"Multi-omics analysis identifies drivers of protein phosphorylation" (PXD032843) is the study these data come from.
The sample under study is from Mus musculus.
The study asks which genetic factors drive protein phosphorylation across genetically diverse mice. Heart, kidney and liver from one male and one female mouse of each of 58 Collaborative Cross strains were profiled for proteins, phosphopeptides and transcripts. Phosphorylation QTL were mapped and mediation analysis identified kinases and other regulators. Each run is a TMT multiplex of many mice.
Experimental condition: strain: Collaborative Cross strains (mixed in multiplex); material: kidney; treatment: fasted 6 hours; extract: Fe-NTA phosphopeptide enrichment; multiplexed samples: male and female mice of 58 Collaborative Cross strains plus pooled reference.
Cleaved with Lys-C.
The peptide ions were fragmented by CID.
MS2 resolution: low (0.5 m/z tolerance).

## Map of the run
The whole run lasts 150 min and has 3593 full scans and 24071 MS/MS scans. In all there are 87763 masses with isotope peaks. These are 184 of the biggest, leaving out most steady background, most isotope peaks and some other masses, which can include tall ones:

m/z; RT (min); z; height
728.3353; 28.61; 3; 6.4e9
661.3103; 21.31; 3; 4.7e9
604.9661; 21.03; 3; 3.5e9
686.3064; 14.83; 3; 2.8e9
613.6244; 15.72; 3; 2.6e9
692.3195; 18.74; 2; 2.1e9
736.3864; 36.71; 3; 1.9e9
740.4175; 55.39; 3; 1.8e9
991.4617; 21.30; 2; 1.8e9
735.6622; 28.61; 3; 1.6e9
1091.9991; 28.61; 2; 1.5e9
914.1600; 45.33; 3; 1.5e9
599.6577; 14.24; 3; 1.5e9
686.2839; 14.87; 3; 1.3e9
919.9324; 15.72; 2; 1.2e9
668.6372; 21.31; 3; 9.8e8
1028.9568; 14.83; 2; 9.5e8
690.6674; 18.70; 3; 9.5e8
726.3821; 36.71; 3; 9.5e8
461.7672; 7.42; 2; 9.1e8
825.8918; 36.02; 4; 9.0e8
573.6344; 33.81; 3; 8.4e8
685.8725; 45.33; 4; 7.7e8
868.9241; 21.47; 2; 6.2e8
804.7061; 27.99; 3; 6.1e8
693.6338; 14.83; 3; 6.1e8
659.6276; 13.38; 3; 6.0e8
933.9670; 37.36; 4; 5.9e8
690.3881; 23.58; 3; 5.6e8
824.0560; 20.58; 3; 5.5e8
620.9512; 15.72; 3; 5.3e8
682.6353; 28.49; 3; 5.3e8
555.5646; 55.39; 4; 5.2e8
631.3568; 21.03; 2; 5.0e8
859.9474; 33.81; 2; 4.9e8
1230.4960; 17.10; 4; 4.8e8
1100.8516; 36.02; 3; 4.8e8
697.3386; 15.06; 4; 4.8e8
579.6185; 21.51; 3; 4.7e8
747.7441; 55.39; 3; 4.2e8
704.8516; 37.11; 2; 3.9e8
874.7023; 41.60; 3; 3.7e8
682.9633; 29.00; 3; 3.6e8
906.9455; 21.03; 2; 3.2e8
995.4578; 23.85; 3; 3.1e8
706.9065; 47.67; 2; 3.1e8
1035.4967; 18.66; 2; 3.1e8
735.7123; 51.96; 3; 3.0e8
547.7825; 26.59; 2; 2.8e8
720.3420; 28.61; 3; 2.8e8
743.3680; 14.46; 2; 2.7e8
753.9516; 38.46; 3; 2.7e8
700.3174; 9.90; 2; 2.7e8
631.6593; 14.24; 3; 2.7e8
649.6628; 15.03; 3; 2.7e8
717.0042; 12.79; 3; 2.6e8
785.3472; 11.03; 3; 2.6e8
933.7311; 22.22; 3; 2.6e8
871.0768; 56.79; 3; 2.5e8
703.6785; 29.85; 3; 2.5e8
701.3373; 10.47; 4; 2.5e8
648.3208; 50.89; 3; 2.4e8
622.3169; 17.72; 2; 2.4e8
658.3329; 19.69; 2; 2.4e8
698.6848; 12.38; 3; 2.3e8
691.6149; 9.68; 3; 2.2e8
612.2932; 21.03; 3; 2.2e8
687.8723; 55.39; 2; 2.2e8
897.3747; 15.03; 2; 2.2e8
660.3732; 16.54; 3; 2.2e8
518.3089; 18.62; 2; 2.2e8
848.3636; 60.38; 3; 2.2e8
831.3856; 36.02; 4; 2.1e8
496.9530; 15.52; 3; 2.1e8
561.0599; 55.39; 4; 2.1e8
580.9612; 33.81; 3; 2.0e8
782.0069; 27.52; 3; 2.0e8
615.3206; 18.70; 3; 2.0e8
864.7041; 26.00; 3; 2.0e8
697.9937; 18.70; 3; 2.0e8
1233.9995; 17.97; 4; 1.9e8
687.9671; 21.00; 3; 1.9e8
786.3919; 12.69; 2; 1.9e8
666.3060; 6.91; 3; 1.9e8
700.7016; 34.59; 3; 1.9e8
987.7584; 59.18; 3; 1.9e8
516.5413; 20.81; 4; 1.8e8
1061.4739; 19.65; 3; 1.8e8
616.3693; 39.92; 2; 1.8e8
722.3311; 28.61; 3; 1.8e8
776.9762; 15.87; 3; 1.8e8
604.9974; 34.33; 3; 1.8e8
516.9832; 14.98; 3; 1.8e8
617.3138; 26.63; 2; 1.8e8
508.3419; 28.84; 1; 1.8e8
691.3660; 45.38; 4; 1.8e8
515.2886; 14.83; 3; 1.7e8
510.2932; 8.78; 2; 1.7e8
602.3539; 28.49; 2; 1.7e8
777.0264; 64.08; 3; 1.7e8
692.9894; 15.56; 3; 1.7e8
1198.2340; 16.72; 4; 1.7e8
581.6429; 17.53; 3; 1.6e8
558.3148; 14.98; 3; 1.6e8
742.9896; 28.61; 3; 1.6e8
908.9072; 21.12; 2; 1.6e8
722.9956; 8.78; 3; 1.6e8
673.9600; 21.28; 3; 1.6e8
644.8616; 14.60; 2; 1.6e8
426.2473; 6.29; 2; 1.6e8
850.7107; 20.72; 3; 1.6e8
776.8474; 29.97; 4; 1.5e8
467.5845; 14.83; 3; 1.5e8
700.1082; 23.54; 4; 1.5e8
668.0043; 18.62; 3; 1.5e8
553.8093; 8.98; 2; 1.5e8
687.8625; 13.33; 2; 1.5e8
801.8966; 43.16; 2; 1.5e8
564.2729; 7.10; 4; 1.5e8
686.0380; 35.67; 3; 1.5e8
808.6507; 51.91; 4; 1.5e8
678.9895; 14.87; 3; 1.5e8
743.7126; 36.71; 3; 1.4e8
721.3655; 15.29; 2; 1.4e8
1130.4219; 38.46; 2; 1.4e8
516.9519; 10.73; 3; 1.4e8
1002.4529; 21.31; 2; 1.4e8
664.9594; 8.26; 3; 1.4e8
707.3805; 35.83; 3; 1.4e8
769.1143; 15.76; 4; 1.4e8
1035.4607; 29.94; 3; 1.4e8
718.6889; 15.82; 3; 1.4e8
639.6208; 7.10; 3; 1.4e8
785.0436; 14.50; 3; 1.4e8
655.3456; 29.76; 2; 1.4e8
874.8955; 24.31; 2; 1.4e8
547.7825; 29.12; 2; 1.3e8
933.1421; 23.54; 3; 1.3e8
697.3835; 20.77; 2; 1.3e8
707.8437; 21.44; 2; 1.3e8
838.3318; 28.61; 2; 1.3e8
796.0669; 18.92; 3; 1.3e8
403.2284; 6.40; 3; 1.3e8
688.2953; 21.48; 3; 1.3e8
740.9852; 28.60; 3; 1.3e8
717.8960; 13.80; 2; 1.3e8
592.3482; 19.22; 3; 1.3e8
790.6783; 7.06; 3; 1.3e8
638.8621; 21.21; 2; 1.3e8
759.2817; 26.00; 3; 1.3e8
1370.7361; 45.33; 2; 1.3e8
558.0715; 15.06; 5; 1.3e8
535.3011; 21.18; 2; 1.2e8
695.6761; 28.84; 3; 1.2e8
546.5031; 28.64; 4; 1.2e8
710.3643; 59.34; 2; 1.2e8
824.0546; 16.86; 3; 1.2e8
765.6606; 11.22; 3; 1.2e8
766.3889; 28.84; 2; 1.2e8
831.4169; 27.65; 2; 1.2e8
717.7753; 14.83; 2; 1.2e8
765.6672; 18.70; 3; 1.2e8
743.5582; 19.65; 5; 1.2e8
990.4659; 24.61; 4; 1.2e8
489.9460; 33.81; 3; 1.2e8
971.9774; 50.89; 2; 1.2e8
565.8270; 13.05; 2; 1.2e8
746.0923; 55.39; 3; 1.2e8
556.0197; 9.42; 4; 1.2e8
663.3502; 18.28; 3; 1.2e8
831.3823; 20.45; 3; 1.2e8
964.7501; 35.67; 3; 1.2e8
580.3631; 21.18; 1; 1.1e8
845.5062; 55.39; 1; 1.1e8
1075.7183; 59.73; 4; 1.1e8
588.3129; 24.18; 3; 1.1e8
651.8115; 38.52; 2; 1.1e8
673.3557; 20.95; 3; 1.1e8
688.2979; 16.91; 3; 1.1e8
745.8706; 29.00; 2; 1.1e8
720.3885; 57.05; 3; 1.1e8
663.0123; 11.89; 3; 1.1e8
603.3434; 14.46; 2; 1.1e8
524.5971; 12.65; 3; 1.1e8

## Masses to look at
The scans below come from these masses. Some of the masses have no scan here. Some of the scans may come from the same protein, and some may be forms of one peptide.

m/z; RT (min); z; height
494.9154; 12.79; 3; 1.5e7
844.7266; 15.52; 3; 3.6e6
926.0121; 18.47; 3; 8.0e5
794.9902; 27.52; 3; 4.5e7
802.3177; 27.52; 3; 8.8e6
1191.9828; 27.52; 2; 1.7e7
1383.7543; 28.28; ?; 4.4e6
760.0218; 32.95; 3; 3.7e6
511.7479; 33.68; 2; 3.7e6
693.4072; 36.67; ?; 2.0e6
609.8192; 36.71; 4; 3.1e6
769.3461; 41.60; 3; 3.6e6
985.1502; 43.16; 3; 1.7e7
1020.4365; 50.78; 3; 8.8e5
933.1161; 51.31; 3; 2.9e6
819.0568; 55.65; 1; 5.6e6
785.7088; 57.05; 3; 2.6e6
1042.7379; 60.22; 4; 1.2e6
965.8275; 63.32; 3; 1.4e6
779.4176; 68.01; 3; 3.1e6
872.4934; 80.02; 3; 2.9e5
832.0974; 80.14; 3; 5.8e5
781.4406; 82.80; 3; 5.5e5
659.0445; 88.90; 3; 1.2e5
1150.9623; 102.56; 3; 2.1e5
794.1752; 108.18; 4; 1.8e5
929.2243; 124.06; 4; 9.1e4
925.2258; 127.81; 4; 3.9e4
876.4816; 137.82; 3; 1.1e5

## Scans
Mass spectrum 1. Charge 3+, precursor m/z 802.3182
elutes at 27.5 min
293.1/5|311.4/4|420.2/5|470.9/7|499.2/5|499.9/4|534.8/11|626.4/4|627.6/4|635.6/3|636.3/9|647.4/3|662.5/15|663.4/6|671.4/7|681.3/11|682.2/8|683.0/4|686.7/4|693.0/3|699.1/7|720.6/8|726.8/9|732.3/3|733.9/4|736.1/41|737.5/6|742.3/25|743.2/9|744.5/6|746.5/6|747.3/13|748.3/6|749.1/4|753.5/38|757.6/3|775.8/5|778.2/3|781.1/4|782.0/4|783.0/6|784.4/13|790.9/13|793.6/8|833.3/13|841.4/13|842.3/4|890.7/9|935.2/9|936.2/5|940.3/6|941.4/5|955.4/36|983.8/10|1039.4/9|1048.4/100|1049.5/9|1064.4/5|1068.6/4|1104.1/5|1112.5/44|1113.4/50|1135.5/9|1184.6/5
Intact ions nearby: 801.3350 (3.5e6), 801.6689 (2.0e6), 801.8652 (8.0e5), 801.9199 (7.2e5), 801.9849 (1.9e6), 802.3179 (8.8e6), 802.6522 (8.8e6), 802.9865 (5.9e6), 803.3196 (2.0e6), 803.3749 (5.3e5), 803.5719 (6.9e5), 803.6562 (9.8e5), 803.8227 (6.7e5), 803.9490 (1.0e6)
Proposed sequence: [+304.2071]-DYEEVGADSAEGDDEGEEY, carrying a sodium ion in place of a proton (+21.982 Da) at an undetermined site, tentative
Protein: Tubulin alpha-1C chain (Tuba1c, P68373), if the peptide is right
Assigned peaks:
y2-H2O: 293.1
b1: 420.2
b7++: 534.8
y5: 626.4
b9++: 636.3
b10-H2O++: 662.5
b10++: 671.4
b11-H2O++: 726.8
b11++: 736.1
b13++: 833.3
b4: 841.4
b4 M+1: 842.3
b14++: 890.7
y8: 935.2
y8 M+1: 936.2
b16++: 983.8
b17-H2O++ or b17-NH3++: 1039.4
b17++: 1048.4
y9: 1064.4
b7: 1068.6
b18++: 1112.5
y10: 1135.5

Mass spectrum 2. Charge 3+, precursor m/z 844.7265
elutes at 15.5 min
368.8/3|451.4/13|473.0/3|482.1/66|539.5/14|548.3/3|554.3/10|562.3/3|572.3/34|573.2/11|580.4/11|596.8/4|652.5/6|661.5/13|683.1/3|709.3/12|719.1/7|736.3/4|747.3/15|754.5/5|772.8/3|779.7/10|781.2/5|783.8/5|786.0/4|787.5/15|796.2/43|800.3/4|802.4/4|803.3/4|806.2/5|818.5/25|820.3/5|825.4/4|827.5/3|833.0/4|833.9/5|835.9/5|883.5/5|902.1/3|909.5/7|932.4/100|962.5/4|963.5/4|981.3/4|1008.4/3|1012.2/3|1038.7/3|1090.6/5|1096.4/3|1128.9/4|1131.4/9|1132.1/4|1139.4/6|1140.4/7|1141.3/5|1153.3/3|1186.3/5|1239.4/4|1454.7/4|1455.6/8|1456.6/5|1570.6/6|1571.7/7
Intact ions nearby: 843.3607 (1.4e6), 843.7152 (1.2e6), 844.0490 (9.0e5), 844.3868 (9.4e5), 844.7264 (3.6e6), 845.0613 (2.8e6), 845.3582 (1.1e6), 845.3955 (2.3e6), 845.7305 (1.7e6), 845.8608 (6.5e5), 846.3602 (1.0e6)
Proposed sequence: [+304.2071]-PST[+79.9663]PAEEDEDDPEREK[+304.2071], leaning; alternatively [+304.2071]-PS[+79.9663]TPAEEDEDDPEREK[+304.2071], doubtful
Localization is not certain.
Protein: Histone-lysine N-methyltransferase SETD1A (Setd1a, E9PYH6)
Assigned peaks under the best match:
y3++: 368.8
y1: 451.4
y5++: 482.1
y6++: 539.5
y2-H2O: 562.3
b3-H3PO4: 572.3
b3-H3PO4 M+1: 573.2
y2: 580.4
y8++: 661.5
y9++: 719.1
y3: 736.3
b12-H2O++: 825.4
y12++: 883.5
y13++: 932.4
y5: 962.5
b7: 1096.4
b10: 1455.6
b10 M+1: 1456.6
b11: 1570.6
b11 M+1: 1571.7

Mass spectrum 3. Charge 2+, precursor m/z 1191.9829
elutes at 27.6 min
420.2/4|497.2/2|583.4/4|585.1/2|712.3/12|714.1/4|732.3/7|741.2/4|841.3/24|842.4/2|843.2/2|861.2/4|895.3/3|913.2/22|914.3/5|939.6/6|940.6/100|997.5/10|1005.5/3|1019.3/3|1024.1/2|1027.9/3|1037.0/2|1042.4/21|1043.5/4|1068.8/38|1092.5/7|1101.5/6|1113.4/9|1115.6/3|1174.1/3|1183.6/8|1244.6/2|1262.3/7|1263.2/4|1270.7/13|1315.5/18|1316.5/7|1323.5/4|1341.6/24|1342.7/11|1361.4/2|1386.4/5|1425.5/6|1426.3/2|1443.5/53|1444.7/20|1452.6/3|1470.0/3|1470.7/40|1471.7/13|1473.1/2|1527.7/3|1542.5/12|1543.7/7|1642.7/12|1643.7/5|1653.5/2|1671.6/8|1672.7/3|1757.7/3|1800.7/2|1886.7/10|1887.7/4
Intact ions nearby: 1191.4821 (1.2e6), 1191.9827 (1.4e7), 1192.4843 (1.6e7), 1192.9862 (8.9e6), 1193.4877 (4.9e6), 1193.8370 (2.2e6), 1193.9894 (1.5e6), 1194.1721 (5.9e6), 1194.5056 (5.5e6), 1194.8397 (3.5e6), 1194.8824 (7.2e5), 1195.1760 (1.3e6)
Proposed sequence: [+304.2071]-DYEEVGADSAEGDDEGEEY, confident
Protein: Tubulin alpha-1C chain (Tuba1c, P68373)
Assigned peaks:
b1: 420.2
y4: 497.2
b2: 583.4
b3: 712.3
y6: 741.2
b4: 841.3
b4 M+1: 842.4
y8-H2O: 895.3
y8: 913.2
y8 M+1: 914.3
b5: 940.6
b6: 997.5
y9: 1042.4
y9 M+1: 1043.5
b7: 1068.8
y10: 1113.4
b8: 1183.6
b9: 1270.7
y12: 1315.5
y12 M+1: 1316.5
b10-H2O: 1323.5
b10: 1341.6
b10 M+1: 1342.7
y13: 1386.4
y14-H2O: 1425.5
y14-H2O M+1: 1426.3
y14: 1443.5
y14 M+1: 1444.7
b11-H2O: 1452.6
b11: 1470.7
b11 M+1: 1471.7
b12: 1527.7
y15: 1542.5
y15 M+1: 1543.7
b13: 1642.7
b13 M+1: 1643.7
y16: 1671.6
y16 M+1: 1672.7
b14: 1757.7
y17: 1800.7
b15: 1886.7
b15 M+1: 1887.7

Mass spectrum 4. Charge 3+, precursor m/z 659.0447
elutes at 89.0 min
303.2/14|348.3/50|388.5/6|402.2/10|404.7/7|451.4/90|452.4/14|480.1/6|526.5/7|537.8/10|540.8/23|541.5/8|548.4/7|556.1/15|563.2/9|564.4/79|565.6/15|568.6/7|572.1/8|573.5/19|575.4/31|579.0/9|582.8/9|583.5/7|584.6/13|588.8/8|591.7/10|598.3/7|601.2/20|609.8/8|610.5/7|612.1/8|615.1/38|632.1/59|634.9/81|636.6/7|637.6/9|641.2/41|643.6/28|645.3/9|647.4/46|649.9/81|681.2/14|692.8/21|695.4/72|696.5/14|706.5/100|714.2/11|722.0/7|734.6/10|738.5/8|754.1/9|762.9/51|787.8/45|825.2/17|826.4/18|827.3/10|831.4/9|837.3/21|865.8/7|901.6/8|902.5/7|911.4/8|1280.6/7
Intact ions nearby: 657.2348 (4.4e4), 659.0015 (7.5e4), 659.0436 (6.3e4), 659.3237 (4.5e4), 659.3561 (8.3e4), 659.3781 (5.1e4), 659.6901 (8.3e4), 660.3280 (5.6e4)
Proposed sequence: [+304.2071]-SLT[+79.9663]LPALSLPM[+15.9949]K[+304.2071], tentative; alternatively [+304.2071]-S[+79.9663]LTLPALSLPM[+15.9949]K[+304.2071], doubtful; alternatively [+304.2071]-SLTLPALS[+79.9663]LPM[+15.9949]K[+304.2071], doubtful
Localization is not certain.
Protein: Rho GTPase-activating protein 31 (Arhgap31, A6X8Z5)
Assigned peaks under the best match:
y3++: 348.3
y4++: 404.7
y1: 451.4
y1 M+1: 452.4
b7++ or y7++: 540.8
b8-H2O++: 575.4
b8++: 584.6
y8++: 588.8
b9-H3PO4++: 591.7
y2: 598.3
b9-H2O++: 632.1
y9-H2O++: 636.6
b9++: 641.2
y9++: 645.3
y3: 695.4
y3 M+1: 696.5
b11-H3PO4++: 714.2
b11-H2O++: 754.1
b11++: 762.9
b9: 1280.6

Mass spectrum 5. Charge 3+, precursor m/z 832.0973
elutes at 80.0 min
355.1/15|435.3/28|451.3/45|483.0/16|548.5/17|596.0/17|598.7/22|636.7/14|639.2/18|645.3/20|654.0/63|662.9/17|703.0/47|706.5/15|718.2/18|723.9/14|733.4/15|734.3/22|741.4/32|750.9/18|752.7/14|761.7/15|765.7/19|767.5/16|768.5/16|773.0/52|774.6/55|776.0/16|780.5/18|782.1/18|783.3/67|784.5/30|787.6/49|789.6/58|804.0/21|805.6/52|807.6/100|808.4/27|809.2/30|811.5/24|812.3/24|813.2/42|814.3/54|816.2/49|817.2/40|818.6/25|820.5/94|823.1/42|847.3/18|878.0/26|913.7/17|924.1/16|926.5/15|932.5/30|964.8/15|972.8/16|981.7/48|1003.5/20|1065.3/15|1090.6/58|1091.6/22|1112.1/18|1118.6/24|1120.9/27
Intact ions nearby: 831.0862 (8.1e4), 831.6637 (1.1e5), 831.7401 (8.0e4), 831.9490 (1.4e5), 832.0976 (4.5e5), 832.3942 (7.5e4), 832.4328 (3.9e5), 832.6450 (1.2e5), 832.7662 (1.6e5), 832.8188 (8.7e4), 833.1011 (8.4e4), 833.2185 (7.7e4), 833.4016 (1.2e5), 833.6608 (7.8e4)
Proposed sequence: [+304.2071]-HRPS[+79.9663]SLNLDSATPIADLFR, tentative; alternatively [+304.2071]-HRPSS[+79.9663]LNLDSATPIADLFR, tentative
Localization is not certain.
Protein: Rho GTPase-activating protein 31 (Arhgap31, A6X8Z5)
Assigned peaks under the best match:
y3: 435.3
b6-H3PO4++: 483.0
b9-H3PO4++: 654.0
b9++: 703.0
y6: 734.3
b11++: 782.1
b15-H3PO4++: 924.1
y8: 932.5
b16-H3PO4++: 981.7
y9: 1003.5
y10: 1090.6
y10 M+1: 1091.6

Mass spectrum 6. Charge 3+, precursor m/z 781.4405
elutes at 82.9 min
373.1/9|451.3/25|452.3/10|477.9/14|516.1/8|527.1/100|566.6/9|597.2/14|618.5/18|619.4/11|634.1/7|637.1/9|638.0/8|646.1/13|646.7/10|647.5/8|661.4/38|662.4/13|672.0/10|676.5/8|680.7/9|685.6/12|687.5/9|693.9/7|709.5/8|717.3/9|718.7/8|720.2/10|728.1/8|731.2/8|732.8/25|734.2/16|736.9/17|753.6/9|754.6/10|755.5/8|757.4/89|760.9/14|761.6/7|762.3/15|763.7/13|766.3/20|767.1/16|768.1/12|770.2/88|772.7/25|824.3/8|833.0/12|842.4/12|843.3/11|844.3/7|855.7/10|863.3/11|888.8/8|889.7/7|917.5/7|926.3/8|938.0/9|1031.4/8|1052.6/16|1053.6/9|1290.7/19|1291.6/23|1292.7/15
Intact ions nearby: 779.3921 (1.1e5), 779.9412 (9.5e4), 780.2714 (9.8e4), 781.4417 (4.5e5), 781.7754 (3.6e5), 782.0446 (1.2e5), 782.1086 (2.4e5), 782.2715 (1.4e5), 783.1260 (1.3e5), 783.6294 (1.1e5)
Proposed sequence: [+304.2071]-ISLPGQMTGTPIT[+79.9663]PLK[+304.2071], confident
Protein: Golgi reassembly-stacking protein 2 (Gorasp2, Q99JX3)
Assigned peaks:
y1: 451.3
y1 M+1: 452.3
y6++: 527.1
b3: 618.5
b10++: 646.1
y9-H2O++: 647.5
y3: 661.4
y3 M+1: 662.4
b11-H2O++: 685.6
y11-H3PO4++: 736.9
y4: 842.4
y6: 1052.6
y6 M+1: 1053.6
b10: 1290.7

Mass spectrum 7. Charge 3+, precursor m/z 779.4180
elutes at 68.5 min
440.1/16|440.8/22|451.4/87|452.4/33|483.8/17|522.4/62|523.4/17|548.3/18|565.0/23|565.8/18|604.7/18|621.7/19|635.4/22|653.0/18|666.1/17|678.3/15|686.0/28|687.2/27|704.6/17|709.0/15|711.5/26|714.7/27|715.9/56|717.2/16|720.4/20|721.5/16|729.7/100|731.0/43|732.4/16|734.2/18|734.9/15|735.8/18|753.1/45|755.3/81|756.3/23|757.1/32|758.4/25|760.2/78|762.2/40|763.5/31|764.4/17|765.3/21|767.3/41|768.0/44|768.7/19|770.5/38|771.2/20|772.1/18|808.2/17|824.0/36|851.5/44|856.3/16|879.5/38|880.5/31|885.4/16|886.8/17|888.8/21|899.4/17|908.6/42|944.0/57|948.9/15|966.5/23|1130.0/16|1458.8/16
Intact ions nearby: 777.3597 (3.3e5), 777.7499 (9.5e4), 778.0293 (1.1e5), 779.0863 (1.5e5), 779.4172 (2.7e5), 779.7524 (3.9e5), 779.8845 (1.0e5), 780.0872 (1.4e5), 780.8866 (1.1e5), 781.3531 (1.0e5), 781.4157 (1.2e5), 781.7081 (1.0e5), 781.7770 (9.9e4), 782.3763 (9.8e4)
Proposed sequence: [+304.2071]-TTS[+79.9663]PTQELQSPFLAK[+304.2071], leaning; alternatively [+304.2071]-TTSPT[+79.9663]QELQSPFLAK[+304.2071], doubtful; alternatively [+304.2071]-TT[+79.9663]SPTQELQSPFLAK[+304.2071], doubtful
Localization is not certain.
Protein: a variant or close relative of Zinc finger protein 185 (Znf185, Q62394)
Assigned peaks under the best match:
y1: 451.4
y1 M+1: 452.4
y6++: 483.8
y2: 522.4
y2 M+1: 523.4
y7++: 548.3
y8++: 604.7
b8++: 621.7
y3: 635.4
b9++: 686.0
b10-H2O++: 720.4
b10++: 729.7
b12++: 851.5
y5: 879.5
y6: 966.5

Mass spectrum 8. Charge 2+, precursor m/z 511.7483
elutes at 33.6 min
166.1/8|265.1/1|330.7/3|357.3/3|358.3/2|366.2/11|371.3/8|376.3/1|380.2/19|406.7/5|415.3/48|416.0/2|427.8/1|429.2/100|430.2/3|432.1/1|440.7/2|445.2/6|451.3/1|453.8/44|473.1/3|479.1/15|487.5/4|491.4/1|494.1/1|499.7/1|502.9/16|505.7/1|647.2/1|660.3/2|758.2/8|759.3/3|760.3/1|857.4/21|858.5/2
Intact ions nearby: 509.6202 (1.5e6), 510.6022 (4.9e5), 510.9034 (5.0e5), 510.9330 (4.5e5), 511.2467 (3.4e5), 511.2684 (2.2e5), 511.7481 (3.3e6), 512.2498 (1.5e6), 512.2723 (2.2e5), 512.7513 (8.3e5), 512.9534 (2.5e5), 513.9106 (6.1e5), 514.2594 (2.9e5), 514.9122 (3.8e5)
Proposed sequence: unassigned

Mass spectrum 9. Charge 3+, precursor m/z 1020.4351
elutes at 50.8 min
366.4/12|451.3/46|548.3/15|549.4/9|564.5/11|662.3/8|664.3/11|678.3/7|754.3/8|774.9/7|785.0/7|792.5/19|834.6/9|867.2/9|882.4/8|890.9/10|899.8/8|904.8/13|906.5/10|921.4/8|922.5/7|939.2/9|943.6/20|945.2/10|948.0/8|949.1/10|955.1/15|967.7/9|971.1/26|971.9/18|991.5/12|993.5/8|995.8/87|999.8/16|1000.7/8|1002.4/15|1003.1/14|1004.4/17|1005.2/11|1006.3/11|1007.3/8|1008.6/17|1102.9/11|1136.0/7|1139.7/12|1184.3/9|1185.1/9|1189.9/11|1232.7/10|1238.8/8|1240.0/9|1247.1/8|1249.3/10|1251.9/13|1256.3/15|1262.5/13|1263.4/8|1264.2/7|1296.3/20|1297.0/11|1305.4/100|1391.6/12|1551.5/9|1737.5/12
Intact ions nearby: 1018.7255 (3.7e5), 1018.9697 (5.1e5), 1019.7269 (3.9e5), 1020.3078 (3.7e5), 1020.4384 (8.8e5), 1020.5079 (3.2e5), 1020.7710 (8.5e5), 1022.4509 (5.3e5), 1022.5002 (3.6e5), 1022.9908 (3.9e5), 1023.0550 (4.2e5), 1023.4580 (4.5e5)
Proposed sequence: [+304.2071]-EDDGDS[+79.9663]C[+57.0215]VEC[+57.0215]WANSEENNIK[+304.2071], confident
Protein: Gametogenetin-binding protein 2 (Ggnbp2, Q5SV77)
Assigned peaks:
y1: 451.3
y2: 564.5
b3: 664.3
y3: 678.3
y4: 792.5
y12++: 899.8
b12++: 904.8
y5: 921.4
y13++: 949.1
y18-H2O++: 1247.1
y8: 1251.9
y18++ or b19-H3PO4++: 1256.3
b8: 1262.5
b8 M+1: 1263.4
b19-H2O++: 1296.3
b19++: 1305.4
b9: 1391.6
b10: 1551.5
b11: 1737.5

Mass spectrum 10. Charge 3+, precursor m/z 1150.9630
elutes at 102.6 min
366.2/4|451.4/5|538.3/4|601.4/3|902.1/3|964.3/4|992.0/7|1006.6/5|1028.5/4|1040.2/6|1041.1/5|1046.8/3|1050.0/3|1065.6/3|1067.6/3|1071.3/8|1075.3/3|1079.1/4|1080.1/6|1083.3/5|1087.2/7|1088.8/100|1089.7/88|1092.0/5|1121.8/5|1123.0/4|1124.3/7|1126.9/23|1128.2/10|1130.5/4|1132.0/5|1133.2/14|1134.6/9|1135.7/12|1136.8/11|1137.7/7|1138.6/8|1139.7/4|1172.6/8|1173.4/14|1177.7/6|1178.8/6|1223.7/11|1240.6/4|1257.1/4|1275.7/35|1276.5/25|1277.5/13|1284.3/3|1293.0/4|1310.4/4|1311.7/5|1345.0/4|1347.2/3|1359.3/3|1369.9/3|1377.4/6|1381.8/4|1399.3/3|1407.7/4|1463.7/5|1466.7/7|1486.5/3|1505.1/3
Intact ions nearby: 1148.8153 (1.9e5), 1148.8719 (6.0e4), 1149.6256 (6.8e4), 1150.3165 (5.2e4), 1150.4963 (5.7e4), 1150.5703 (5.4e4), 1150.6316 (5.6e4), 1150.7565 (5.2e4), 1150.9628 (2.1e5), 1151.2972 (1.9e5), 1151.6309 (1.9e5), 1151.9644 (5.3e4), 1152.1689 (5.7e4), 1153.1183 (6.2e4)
Proposed sequence: [+304.2071]-NLS[+79.9663]PPLTPAPPPPTPLEEEPEVLLSK[+304.2071], leaning; alternatively [+304.2071]-NLSPPLT[+79.9663]PAPPPPTPLEEEPEVLLSK[+304.2071], doubtful
Localization is not certain.
Protein: Rho GTPase-activating protein 31 (Arhgap31, A6X8Z5)
Assigned peaks under the best match:
y1: 451.4
y2: 538.3
b3-H3PO4: 601.4
b6: 1006.6
y16++: 1040.2
y17++: 1088.8
y18++: 1124.3
y19++ or b19-H2O++: 1172.6
b9-H3PO4: 1177.7
b9: 1275.7
b9 M+1: 1276.5

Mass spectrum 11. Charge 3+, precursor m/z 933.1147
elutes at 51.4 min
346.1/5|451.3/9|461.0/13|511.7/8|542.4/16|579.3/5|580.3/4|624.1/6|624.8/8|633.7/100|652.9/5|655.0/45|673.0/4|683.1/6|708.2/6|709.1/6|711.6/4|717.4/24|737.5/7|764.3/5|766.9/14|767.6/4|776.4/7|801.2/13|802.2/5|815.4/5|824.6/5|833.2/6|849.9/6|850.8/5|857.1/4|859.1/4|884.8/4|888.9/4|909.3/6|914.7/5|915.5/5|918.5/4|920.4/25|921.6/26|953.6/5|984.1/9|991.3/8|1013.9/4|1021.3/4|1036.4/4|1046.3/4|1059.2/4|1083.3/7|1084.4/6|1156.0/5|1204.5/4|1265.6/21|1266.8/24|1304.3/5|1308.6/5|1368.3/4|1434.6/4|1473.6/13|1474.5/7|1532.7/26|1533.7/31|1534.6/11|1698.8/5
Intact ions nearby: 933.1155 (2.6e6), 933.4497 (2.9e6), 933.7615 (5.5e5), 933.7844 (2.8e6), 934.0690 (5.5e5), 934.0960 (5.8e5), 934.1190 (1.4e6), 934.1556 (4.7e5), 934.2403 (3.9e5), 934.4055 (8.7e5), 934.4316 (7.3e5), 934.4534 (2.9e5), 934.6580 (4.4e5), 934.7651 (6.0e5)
Proposed sequence: [+304.2071]-SSIS[+79.9663]GTEEEEVPFTPDEQK[+304.2071], doubtful; alternatively [+304.2071]-SS[+79.9663]ISGTEEEEVPFTPDEQK[+304.2071], doubtful; alternatively [+304.2071]-S[+79.9663]SISGTEEEEVPFTPDEQK[+304.2071], doubtful; alternatively [+304.2071]-SSISGT[+79.9663]EEEEVPFTPDEQK[+304.2071], doubtful
Localization is not certain.
Protein: Zinc finger protein 185 (Znf185, Q62394)
Assigned peaks under the best match:
y1: 451.3
y5++ or b2-H2O: 461.0
y2: 579.3
y8++: 633.7
b9++: 652.9
y9++: 683.1
b10++: 717.4
b12++: 815.4
b13++: 888.9
y5: 920.4
b16-H2O++: 1036.4
b7: 1046.3
y8: 1265.6
b11-H3PO4: 1434.6
b11: 1532.7
b11 M+1: 1533.7

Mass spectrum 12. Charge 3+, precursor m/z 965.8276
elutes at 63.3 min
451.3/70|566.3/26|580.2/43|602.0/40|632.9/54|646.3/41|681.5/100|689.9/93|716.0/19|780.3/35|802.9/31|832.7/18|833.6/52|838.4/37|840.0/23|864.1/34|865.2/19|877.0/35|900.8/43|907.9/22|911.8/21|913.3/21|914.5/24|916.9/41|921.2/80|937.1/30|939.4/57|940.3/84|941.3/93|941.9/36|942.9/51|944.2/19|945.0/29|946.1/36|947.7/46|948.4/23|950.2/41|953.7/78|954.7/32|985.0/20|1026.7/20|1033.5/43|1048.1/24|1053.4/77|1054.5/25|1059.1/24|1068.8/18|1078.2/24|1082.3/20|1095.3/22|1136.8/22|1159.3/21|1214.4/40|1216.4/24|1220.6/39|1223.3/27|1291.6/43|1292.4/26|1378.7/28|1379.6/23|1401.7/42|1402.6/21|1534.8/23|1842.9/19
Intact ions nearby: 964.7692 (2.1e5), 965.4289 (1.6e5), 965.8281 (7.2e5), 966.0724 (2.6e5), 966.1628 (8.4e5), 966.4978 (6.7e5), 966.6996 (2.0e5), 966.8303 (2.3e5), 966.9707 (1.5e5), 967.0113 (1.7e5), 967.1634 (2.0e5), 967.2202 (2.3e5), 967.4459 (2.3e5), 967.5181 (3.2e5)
Proposed sequence: [+304.2071]-DNVSLSQTAASSS[+79.9663]PILC[+57.0215]VTEK[+304.2071], fairly confident; alternatively [+304.2071]-DNVSLSQTAASS[+79.9663]SPILC[+57.0215]VTEK[+304.2071], doubtful
Localization is not certain.
Protein: Isoform 7 of Dystonin (Dst, Q91ZU6-8) (or a close relative)
Assigned peaks under the best match:
y1: 451.3
y2: 580.2
b10++: 646.3
y3: 681.5
b11++: 689.9
y9++: 716.0
y4: 780.3
y11++: 802.9
b5: 833.6
y12++: 838.4
y5: 940.3
y6: 1053.4
y6 M+1: 1054.5
b9: 1220.6
b20++: 1223.3
b10: 1291.6
b10 M+1: 1292.4
b11: 1378.7
b11 M+1: 1379.6
b13-H3PO4: 1534.8
b15: 1842.9

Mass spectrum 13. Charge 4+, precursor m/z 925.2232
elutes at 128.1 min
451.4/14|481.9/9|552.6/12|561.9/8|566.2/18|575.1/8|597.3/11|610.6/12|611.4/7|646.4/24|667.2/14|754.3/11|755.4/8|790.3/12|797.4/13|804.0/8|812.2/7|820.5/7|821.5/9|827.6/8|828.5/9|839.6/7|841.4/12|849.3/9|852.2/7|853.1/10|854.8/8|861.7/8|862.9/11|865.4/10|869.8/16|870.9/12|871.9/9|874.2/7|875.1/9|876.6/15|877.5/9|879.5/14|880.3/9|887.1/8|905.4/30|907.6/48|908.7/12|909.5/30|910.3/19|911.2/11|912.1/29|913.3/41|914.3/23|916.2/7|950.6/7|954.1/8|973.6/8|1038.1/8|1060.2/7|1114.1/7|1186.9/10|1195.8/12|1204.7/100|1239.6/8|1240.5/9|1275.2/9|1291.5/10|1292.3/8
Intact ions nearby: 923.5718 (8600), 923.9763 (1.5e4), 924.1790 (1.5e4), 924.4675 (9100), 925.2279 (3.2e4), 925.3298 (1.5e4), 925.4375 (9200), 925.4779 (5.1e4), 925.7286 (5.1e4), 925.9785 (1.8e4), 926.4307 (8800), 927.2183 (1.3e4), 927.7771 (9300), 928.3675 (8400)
Proposed sequence: [+304.2071]-S[+79.9663]MSETGTAAAPGVSSELLSVAAQTLLSSDTK[+304.2071], doubtful; alternatively [+304.2071]-SMS[+79.9663]ETGTAAAPGVSSELLSVAAQTLLSSDTK[+304.2071], doubtful; alternatively [+304.2071]-SMSET[+79.9663]GTAAAPGVSSELLSVAAQTLLSSDTK[+304.2071], doubtful; alternatively [+304.2071]-SMSETGT[+79.9663]AAAPGVSSELLSVAAQTLLSSDTK[+304.2071], doubtful
Localization is not certain.
Protein: Protein capicua homolog (Cic, Q924A2)
Assigned peaks under the best match:
y1: 451.4
y3: 667.2
y4: 754.3
y5: 841.4
y14++: 869.8
b6-H3PO4: 879.5
b6-H3PO4 M+1: 880.3
y21++: 1204.7
y22++: 1239.6
y23++: 1275.2
b10: 1291.5
b10 M+1: 1292.3

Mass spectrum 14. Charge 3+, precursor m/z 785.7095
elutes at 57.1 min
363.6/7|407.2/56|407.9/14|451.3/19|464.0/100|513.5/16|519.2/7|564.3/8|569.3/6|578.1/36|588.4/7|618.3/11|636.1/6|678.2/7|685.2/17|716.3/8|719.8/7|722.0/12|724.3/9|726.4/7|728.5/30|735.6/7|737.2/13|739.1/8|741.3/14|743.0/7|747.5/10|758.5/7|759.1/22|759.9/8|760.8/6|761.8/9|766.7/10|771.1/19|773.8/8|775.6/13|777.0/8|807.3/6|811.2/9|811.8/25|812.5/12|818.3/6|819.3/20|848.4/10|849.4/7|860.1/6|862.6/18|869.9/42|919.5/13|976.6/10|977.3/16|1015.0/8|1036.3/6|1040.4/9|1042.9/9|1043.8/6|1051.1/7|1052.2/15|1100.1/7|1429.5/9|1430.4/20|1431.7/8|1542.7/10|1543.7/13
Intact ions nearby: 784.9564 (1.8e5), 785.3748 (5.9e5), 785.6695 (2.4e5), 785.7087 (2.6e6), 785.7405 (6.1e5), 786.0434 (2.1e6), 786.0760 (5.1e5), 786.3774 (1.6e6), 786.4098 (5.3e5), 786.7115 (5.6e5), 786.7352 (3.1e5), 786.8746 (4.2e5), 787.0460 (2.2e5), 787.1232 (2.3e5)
Proposed sequence: [+42.0106]-METDVTS[+79.9663]DTVEVLPQHK[+304.2071], tentative; alternatively [+42.0106]-METDVTSDT[+79.9663]VEVLPQHK[+304.2071], doubtful; alternatively [+42.0106]-METDVT[+79.9663]SDTVEVLPQHK[+304.2071], doubtful
Localization is not certain.
Protein: Acyl-CoA dehydrogenase family member 11 (Acad11, Q80XL6)
Assigned peaks under the best match:
y4++: 407.2
y1: 451.3
y5++: 464.0
y6++: 513.5
b4: 519.2
y7++: 578.1
y2: 588.4
b5: 618.3
y9++: 678.2
y15+++: 685.2
y3: 716.3
y10-H2O++: 726.4
y16+++: 728.5
y10++: 735.6
y11++: 819.3
y12++: 869.9
y13++: 919.5
y14++: 976.6
y16-H3PO4++: 1042.9
b12: 1429.5
b13: 1542.7

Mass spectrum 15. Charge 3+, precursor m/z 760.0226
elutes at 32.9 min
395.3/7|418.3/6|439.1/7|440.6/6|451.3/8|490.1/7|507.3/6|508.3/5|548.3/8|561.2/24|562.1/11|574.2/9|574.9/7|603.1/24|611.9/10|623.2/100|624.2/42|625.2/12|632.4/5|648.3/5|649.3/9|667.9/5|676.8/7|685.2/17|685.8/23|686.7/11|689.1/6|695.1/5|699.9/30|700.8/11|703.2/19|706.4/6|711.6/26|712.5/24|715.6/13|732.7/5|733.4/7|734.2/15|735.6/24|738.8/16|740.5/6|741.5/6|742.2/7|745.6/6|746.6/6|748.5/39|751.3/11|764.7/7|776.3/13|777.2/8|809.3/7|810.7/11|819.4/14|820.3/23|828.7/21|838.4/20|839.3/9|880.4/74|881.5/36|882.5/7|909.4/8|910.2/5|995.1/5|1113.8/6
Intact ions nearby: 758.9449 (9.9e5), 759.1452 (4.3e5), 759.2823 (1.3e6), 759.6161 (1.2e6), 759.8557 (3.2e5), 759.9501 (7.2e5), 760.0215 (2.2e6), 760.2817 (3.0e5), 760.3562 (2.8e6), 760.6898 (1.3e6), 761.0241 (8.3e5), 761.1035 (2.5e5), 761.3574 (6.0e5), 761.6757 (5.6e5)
Proposed sequence: [+304.2071]-LSGSC[+57.0215]APSTGFASQPSS[+79.9663]PR, leaning; alternatively [+304.2071]-LSGSC[+57.0215]APSTGFASQPS[+79.9663]SPR, doubtful
Localization is not certain.
Protein: DNA helicase B (Helb, Q6NVF4)
Assigned peaks under the best match:
b1: 418.3
y3: 439.1
y10-H2O++: 548.3
b10++: 611.9
y5: 623.2
y5 M+1: 624.2
b4: 649.3
b11++: 685.8
y13++: 699.9
y6-NH3: 734.2
y14++: 735.6
y7-H3PO4: 740.5
y6: 751.3
b5: 809.3
b14-H2O++: 819.4
y7-H2O: 820.3
b14++: 828.7
y7: 838.4
y7 M+1: 839.3
b6: 880.4
b6 M+1: 881.5
y8: 909.4

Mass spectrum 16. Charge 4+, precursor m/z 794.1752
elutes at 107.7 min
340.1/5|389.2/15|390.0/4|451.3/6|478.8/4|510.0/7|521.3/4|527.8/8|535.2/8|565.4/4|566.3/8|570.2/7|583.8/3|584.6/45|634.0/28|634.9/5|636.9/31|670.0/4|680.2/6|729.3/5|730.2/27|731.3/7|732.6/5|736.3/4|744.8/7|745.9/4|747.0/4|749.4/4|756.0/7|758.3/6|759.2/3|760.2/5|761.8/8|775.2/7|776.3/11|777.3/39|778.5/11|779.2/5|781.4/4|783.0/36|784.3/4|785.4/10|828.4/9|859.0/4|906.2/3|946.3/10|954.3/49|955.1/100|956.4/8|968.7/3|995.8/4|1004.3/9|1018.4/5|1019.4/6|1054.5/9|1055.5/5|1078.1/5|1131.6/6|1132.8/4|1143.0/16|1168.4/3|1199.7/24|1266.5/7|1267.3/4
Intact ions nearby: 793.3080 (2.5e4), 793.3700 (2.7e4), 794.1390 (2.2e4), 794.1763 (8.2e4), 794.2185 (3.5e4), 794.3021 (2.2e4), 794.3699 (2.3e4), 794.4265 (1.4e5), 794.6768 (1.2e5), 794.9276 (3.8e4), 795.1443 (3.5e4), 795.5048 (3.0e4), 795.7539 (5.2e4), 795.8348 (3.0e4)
Proposed sequence: [+304.2071]-ENS[+79.9663]LPEIVPPPFHTVLELPDNK[+304.2071], confident
Protein: Rho GTPase-activating protein 31 (Arhgap31, A6X8Z5)
Assigned peaks:
y4++: 389.2
y1: 451.3
y2: 565.4
b8++: 634.0
y14+++: 636.9
b4-H3PO4 or b11-H3PO4++: 730.2
y4: 777.3
y4 M+1: 778.5
y18+++: 783.0
b4: 828.4
y13++: 906.2
y14++: 954.3
b6-H3PO4: 956.4
y15++: 1004.3
y6: 1019.4
b6: 1054.5
b6 M+1: 1055.5
b16++: 1078.1
b17++: 1143.0
b8: 1266.5
b8 M+1: 1267.3

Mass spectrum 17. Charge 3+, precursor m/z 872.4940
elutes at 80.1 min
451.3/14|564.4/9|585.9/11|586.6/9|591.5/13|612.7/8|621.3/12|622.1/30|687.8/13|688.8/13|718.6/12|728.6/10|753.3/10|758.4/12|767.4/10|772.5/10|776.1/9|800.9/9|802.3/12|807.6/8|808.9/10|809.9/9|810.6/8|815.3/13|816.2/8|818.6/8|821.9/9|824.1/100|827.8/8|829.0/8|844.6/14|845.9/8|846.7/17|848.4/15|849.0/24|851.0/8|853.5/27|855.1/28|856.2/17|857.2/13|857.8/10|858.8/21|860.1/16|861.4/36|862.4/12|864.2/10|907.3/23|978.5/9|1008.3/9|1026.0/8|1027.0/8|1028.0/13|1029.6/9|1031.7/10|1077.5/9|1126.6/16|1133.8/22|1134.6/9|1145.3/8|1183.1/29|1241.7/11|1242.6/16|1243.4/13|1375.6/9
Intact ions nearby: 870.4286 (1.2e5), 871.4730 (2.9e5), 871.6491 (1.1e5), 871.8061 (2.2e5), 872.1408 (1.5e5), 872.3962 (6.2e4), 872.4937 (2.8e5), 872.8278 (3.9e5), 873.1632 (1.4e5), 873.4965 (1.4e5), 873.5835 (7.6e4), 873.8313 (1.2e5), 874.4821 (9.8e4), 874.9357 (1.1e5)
Proposed sequence: no peptide assigned

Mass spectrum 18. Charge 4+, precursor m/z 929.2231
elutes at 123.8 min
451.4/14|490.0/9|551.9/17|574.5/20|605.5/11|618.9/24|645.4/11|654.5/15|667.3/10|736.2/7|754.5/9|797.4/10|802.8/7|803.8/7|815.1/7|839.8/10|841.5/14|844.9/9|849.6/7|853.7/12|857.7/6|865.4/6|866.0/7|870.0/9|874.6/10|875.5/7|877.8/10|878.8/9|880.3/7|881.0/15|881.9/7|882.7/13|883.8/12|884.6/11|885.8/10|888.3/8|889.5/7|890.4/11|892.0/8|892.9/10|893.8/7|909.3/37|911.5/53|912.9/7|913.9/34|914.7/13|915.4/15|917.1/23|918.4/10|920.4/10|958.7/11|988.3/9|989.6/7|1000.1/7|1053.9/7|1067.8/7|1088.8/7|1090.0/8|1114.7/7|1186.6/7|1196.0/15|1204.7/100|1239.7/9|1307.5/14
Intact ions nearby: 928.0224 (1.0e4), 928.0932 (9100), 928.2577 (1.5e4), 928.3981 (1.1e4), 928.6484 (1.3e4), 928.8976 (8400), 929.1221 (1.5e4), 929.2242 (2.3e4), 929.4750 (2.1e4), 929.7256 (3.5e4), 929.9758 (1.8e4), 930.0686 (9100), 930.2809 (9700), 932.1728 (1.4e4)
Proposed sequence: [+304.2071]-SM[+15.9949]S[+79.9663]ETGTAAAPGVSSELLSVAAQTLLSSDTK[+304.2071], doubtful; alternatively [+304.2071]-S[+79.9663]M[+15.9949]SETGTAAAPGVSSELLSVAAQTLLSSDTK[+304.2071], doubtful; alternatively [+304.2071]-SM[+15.9949]SETGT[+79.9663]AAAPGVSSELLSVAAQTLLSSDTK[+304.2071], doubtful; alternatively [+304.2071]-SM[+15.9949]SET[+79.9663]GTAAAPGVSSELLSVAAQTLLSSDTK[+304.2071], doubtful
Localization is not certain.
Protein: Protein capicua homolog (Cic, Q924A2)
Assigned peaks under the best match:
y1: 451.4
y3: 667.3
y4: 754.5
y5: 841.5
b5-H2O: 918.4
y7: 1067.8
y22++: 1239.7
b10: 1307.5

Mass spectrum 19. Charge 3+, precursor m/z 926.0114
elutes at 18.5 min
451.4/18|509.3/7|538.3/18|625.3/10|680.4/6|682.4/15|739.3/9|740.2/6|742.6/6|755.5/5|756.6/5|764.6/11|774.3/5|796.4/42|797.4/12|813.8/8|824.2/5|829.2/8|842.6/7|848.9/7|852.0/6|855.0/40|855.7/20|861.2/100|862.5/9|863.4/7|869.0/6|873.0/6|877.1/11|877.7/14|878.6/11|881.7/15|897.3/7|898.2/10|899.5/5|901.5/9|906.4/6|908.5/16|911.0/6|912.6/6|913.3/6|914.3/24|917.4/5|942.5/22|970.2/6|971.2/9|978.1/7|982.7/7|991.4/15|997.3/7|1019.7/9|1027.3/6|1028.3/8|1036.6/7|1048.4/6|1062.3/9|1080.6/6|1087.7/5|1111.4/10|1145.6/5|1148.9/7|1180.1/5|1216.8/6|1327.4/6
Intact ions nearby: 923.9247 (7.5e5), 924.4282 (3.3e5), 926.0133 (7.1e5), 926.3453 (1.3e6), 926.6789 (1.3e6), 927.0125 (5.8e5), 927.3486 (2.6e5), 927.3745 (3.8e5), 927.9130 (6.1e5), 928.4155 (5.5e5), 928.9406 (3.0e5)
Proposed sequence: [+42.0106]-MHGHGGYDS[+79.9663]DFS[+79.9663]DDEQGGGSSK[+304.2071], leaning; alternatively [+42.0106]-MHGHGGY[+79.9663]DS[+79.9663]DFSDDEQGGGSSK[+304.2071], doubtful; alternatively [+42.0106]-MHGHGGY[+79.9663]DSDFS[+79.9663]DDEQGGGSSK[+304.2071], doubtful
Localization is not certain.
Protein: Protein FRA10AC1 homolog (Fra10ac1, Q8BP78)
Assigned peaks under the best match:
y1: 451.4
y2: 538.3
y3: 625.3
y4: 682.4
y5: 739.3
y5 M+1: 740.2
y6: 796.4
y6 M+1: 797.4
b14++: 862.5
b15-H3PO4++: 877.7
b8: 897.3
b17-H3PO4++: 970.2
b17++: 1019.7
b19-H3PO4++: 1027.3

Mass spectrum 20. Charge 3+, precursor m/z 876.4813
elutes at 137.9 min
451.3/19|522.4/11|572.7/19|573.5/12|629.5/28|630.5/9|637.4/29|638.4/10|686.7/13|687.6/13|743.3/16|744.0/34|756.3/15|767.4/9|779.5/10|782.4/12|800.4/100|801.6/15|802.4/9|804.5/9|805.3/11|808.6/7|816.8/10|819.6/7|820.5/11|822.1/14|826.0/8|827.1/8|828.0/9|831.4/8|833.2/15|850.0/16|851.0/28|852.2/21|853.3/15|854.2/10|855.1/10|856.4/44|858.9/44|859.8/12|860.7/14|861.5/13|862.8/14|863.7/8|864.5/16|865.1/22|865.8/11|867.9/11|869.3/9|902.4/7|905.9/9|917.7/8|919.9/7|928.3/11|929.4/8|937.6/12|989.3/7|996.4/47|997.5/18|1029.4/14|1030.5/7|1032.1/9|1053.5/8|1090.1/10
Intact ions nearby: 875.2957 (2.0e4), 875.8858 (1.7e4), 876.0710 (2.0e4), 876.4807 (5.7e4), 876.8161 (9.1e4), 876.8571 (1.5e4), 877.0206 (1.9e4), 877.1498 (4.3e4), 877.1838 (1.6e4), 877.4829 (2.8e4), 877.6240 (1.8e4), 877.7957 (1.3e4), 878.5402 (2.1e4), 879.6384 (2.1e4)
Proposed sequence: [+304.2071]-EVYFMGLIDILTQYDAK[+304.2071], fairly confident
Protein: Phosphatidylinositol 5-phosphate 4-kinase type-2 gamma (Pip4k2c, Q91XU3)
Assigned peaks:
y1: 451.3
y2: 522.4
b8++: 629.5
y3: 637.4
y3 M+1: 638.4
y4-H2O: 782.4
y4: 800.4
y4 M+1: 801.6
y5: 928.3
b14++: 996.4
y6: 1029.4
y6 M+1: 1030.5
b15++: 1053.5

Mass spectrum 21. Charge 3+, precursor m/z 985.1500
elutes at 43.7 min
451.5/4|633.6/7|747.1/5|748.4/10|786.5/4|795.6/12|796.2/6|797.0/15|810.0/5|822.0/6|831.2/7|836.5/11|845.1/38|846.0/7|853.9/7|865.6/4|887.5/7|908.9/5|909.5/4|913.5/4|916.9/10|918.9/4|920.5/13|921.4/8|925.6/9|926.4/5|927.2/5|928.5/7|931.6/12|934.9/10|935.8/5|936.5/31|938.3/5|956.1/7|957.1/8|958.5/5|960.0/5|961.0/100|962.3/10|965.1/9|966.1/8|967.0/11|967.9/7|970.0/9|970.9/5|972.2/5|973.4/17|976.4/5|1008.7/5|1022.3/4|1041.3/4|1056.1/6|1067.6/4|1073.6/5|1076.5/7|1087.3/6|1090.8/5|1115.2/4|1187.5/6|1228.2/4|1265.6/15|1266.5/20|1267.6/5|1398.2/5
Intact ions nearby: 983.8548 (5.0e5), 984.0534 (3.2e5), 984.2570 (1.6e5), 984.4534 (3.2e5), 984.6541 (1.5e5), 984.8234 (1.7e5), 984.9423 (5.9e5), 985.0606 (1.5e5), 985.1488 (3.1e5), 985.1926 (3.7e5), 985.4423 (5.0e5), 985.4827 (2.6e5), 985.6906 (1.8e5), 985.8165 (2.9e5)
Proposed sequence: [+304.2071]-RSSIS[+79.9663]GTEEEEVPFTPDEQK[+304.2071], doubtful; alternatively [+304.2071]-RSSISGT[+79.9663]EEEEVPFTPDEQK[+304.2071], doubtful; alternatively [+304.2071]-RS[+79.9663]SISGTEEEEVPFTPDEQK[+304.2071], doubtful; alternatively [+304.2071]-RSS[+79.9663]ISGTEEEEVPFTPDEQK[+304.2071], doubtful
Localization is not certain.
Protein: Zinc finger protein 185 (Znf185, Q62394), if the peptide is right
Assigned peaks under the best match:
y1: 451.5
b4: 748.4
b11++: 795.6
b12-H3PO4++: 796.2
b12++: 845.1
y5: 920.5
y5 M+1: 921.4
b14++: 967.0
b7: 1073.6
y8: 1265.6

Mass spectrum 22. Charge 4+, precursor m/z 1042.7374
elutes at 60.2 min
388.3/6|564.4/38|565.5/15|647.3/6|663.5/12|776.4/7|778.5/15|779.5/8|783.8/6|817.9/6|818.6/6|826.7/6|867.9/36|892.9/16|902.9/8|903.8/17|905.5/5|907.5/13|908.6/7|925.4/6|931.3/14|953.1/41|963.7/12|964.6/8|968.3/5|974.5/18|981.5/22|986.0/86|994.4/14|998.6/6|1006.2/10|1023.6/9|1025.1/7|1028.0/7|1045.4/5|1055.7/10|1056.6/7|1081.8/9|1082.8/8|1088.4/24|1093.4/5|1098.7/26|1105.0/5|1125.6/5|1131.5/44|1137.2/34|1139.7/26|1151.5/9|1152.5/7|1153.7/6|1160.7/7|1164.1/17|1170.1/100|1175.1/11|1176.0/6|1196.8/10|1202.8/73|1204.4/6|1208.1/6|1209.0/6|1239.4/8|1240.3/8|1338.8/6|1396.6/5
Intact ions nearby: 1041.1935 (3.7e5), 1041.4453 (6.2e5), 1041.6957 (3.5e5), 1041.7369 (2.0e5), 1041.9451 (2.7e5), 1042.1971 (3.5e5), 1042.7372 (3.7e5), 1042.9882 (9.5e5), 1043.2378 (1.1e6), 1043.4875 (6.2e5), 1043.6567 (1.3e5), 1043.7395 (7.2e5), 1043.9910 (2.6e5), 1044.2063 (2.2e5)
Proposed sequence: [+304.2071]-C[+57.0215]GSGPVHISGQHLVAVEEDAES[+79.9663]EDEDEEDVK[+304.2071]L, leaning; alternatively [+304.2071]-C[+57.0215]GS[+79.9663]GPVHISGQHLVAVEEDAESEDEDEEDVK[+304.2071]L, doubtful
Localization is not certain.
Protein: Nucleophosmin (Npm1, Q61937)
Assigned peaks under the best match:
y2: 564.4
y2 M+1: 565.5
y3: 663.5
y4: 778.5
y4 M+1: 779.5
b14++: 867.9
b15++: 902.9
y5: 907.5
y5 M+1: 908.6
b24+++: 963.7
b7-H2O: 981.5
b18++: 1081.8
y7: 1151.5
y7 M+1: 1152.5
b20++: 1175.1
b21++: 1239.4

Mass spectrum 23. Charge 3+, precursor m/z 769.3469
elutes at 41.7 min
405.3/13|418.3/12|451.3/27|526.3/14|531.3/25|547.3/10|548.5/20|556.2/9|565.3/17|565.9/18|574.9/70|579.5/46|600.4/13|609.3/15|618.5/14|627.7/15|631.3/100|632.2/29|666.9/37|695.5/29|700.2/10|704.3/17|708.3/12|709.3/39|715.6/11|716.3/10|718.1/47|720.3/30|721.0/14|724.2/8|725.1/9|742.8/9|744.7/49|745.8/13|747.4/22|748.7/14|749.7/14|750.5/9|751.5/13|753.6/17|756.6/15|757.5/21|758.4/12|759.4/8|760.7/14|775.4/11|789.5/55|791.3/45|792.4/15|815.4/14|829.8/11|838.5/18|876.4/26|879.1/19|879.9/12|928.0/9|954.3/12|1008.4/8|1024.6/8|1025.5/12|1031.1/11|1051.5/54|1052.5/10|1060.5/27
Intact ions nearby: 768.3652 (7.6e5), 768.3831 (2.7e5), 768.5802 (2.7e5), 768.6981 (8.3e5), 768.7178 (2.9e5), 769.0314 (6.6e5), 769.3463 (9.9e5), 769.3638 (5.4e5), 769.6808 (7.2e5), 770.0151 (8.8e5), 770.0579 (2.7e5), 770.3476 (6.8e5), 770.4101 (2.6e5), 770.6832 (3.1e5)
Proposed sequence: [+304.2071]-IISEEDS[+79.9663]PPYC[+57.0215]PETER, confident
Protein: Isoform 7 of Dystonin (Dst, Q91ZU6-8) (or a close relative)
Assigned peaks:
y3: 405.3
b1: 418.3
y8++: 526.3
b2: 531.3
y9++: 574.9
b8-H3PO4++: 579.5
b3-H2O: 600.4
b9-H3PO4++: 627.7
y5: 631.3
y5 M+1: 632.2
y11-H3PO4++: 666.9
b10-H3PO4++: 709.3
b4: 747.4
b11-H3PO4++: 789.5
y6: 791.3
y6 M+1: 792.4
b11++: 838.5
b5: 876.4
y7: 954.3
y8: 1051.5
y8 M+1: 1052.5
b7-H3PO4: 1060.5

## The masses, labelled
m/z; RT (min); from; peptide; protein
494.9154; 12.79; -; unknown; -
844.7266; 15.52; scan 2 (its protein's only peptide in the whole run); [+304.2071]-PST[+79.9663]PAEEDEDDPEREK[+304.2071] (site uncertain); Setd1a (rests on one peptide)
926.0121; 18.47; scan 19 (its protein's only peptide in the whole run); [+42.0106]-MHGHGGYDS[+79.9663]DFS[+79.9663]DDEQGGGSSK[+304.2071] (site uncertain); Fra10ac1 (rests on one peptide)
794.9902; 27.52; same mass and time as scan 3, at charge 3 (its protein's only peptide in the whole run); [+304.2071]-DYEEVGADSAEGDDEGEEY; Tuba1c (rests on one peptide)
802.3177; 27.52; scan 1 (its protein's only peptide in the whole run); [+304.2071]-DYEEVGADSAEGDDEGEEY with a sodium ion in place of a proton (+21.982 Da); the site is not settled (only a guess); Tuba1c, if the peptide is right (rests on one peptide)
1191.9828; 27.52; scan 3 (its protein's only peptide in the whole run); [+304.2071]-DYEEVGADSAEGDDEGEEY; Tuba1c (rests on one peptide)
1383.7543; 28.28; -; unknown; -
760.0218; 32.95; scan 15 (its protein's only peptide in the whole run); [+304.2071]-LSGSC[+57.0215]APSTGFASQPSS[+79.9663]PR (site uncertain); Helb (rests on one peptide)
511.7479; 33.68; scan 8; unknown; -
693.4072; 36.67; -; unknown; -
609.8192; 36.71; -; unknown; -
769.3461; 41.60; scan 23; [+304.2071]-IISEEDS[+79.9663]PPYC[+57.0215]PETER; Dst (or a close relative)
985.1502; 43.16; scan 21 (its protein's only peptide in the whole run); [+304.2071]-RSSIS[+79.9663]GTEEEEVPFTPDEQK[+304.2071] (only a guess); Znf185, if the peptide is right (rests on one peptide)
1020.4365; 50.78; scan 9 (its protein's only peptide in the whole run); [+304.2071]-EDDGDS[+79.9663]C[+57.0215]VEC[+57.0215]WANSEENNIK[+304.2071]; Ggnbp2 (rests on one peptide)
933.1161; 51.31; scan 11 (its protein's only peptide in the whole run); [+304.2071]-SSIS[+79.9663]GTEEEEVPFTPDEQK[+304.2071] (site uncertain); Znf185 (rests on one peptide)
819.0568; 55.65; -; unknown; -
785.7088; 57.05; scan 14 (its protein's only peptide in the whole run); [+42.0106]-METDVTS[+79.9663]DTVEVLPQHK[+304.2071] (site uncertain); Acad11 (rests on one peptide)
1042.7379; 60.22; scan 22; [+304.2071]-C[+57.0215]GSGPVHISGQHLVAVEEDAES[+79.9663]EDEDEEDVK[+304.2071]L (site uncertain); Npm1
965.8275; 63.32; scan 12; [+304.2071]-DNVSLSQTAASSS[+79.9663]PILC[+57.0215]VTEK[+304.2071] (site uncertain); Dst (or a close relative)
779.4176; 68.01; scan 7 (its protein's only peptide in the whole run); [+304.2071]-TTS[+79.9663]PTQELQSPFLAK[+304.2071] (site uncertain); a variant or close relative of Znf185 (rests on one peptide)
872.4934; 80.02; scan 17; unknown; -
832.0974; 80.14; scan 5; [+304.2071]-HRPS[+79.9663]SLNLDSATPIADLFR (site uncertain); Arhgap31
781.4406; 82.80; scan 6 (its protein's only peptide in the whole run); [+304.2071]-ISLPGQMTGTPIT[+79.9663]PLK[+304.2071]; Gorasp2 (rests on one peptide)
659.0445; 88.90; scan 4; [+304.2071]-SLT[+79.9663]LPALSLPM[+15.9949]K[+304.2071] (site uncertain); Arhgap31
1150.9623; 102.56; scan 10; [+304.2071]-NLS[+79.9663]PPLTPAPPPPTPLEEEPEVLLSK[+304.2071] (site uncertain); Arhgap31
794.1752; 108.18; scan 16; [+304.2071]-ENS[+79.9663]LPEIVPPPFHTVLELPDNK[+304.2071]; Arhgap31
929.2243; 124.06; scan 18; [+304.2071]-SM[+15.9949]S[+79.9663]ETGTAAAPGVSSELLSVAAQTLLSSDTK[+304.2071] (site uncertain); Cic
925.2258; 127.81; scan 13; [+304.2071]-S[+79.9663]MSETGTAAAPGVSSELLSVAAQTLLSSDTK[+304.2071] (site uncertain); Cic
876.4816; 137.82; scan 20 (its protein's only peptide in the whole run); [+304.2071]-EVYFMGLIDILTQYDAK[+304.2071]; Pip4k2c (rests on one peptide)

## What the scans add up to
- Scans 4, 5, 10 and 16: 4 peptides of Rho GTPase-activating protein 31 (Arhgap31, A6X8Z5). These scans cover residues 235-246, 270-291, 763-788 and 1089-1107 of its 1425 residues.
- Scans 7 and 11: 2 peptides of Zinc finger protein 185 (Znf185, Q62394) or of its close relatives. Scan 21 may belong here too.
- Scans 12 and 23: 2 peptides of Isoform 7 of Dystonin (Dst, Q91ZU6-8). These scans cover residues 140-155 and 171-191 of its 388 residues. Each could also come from a close relative.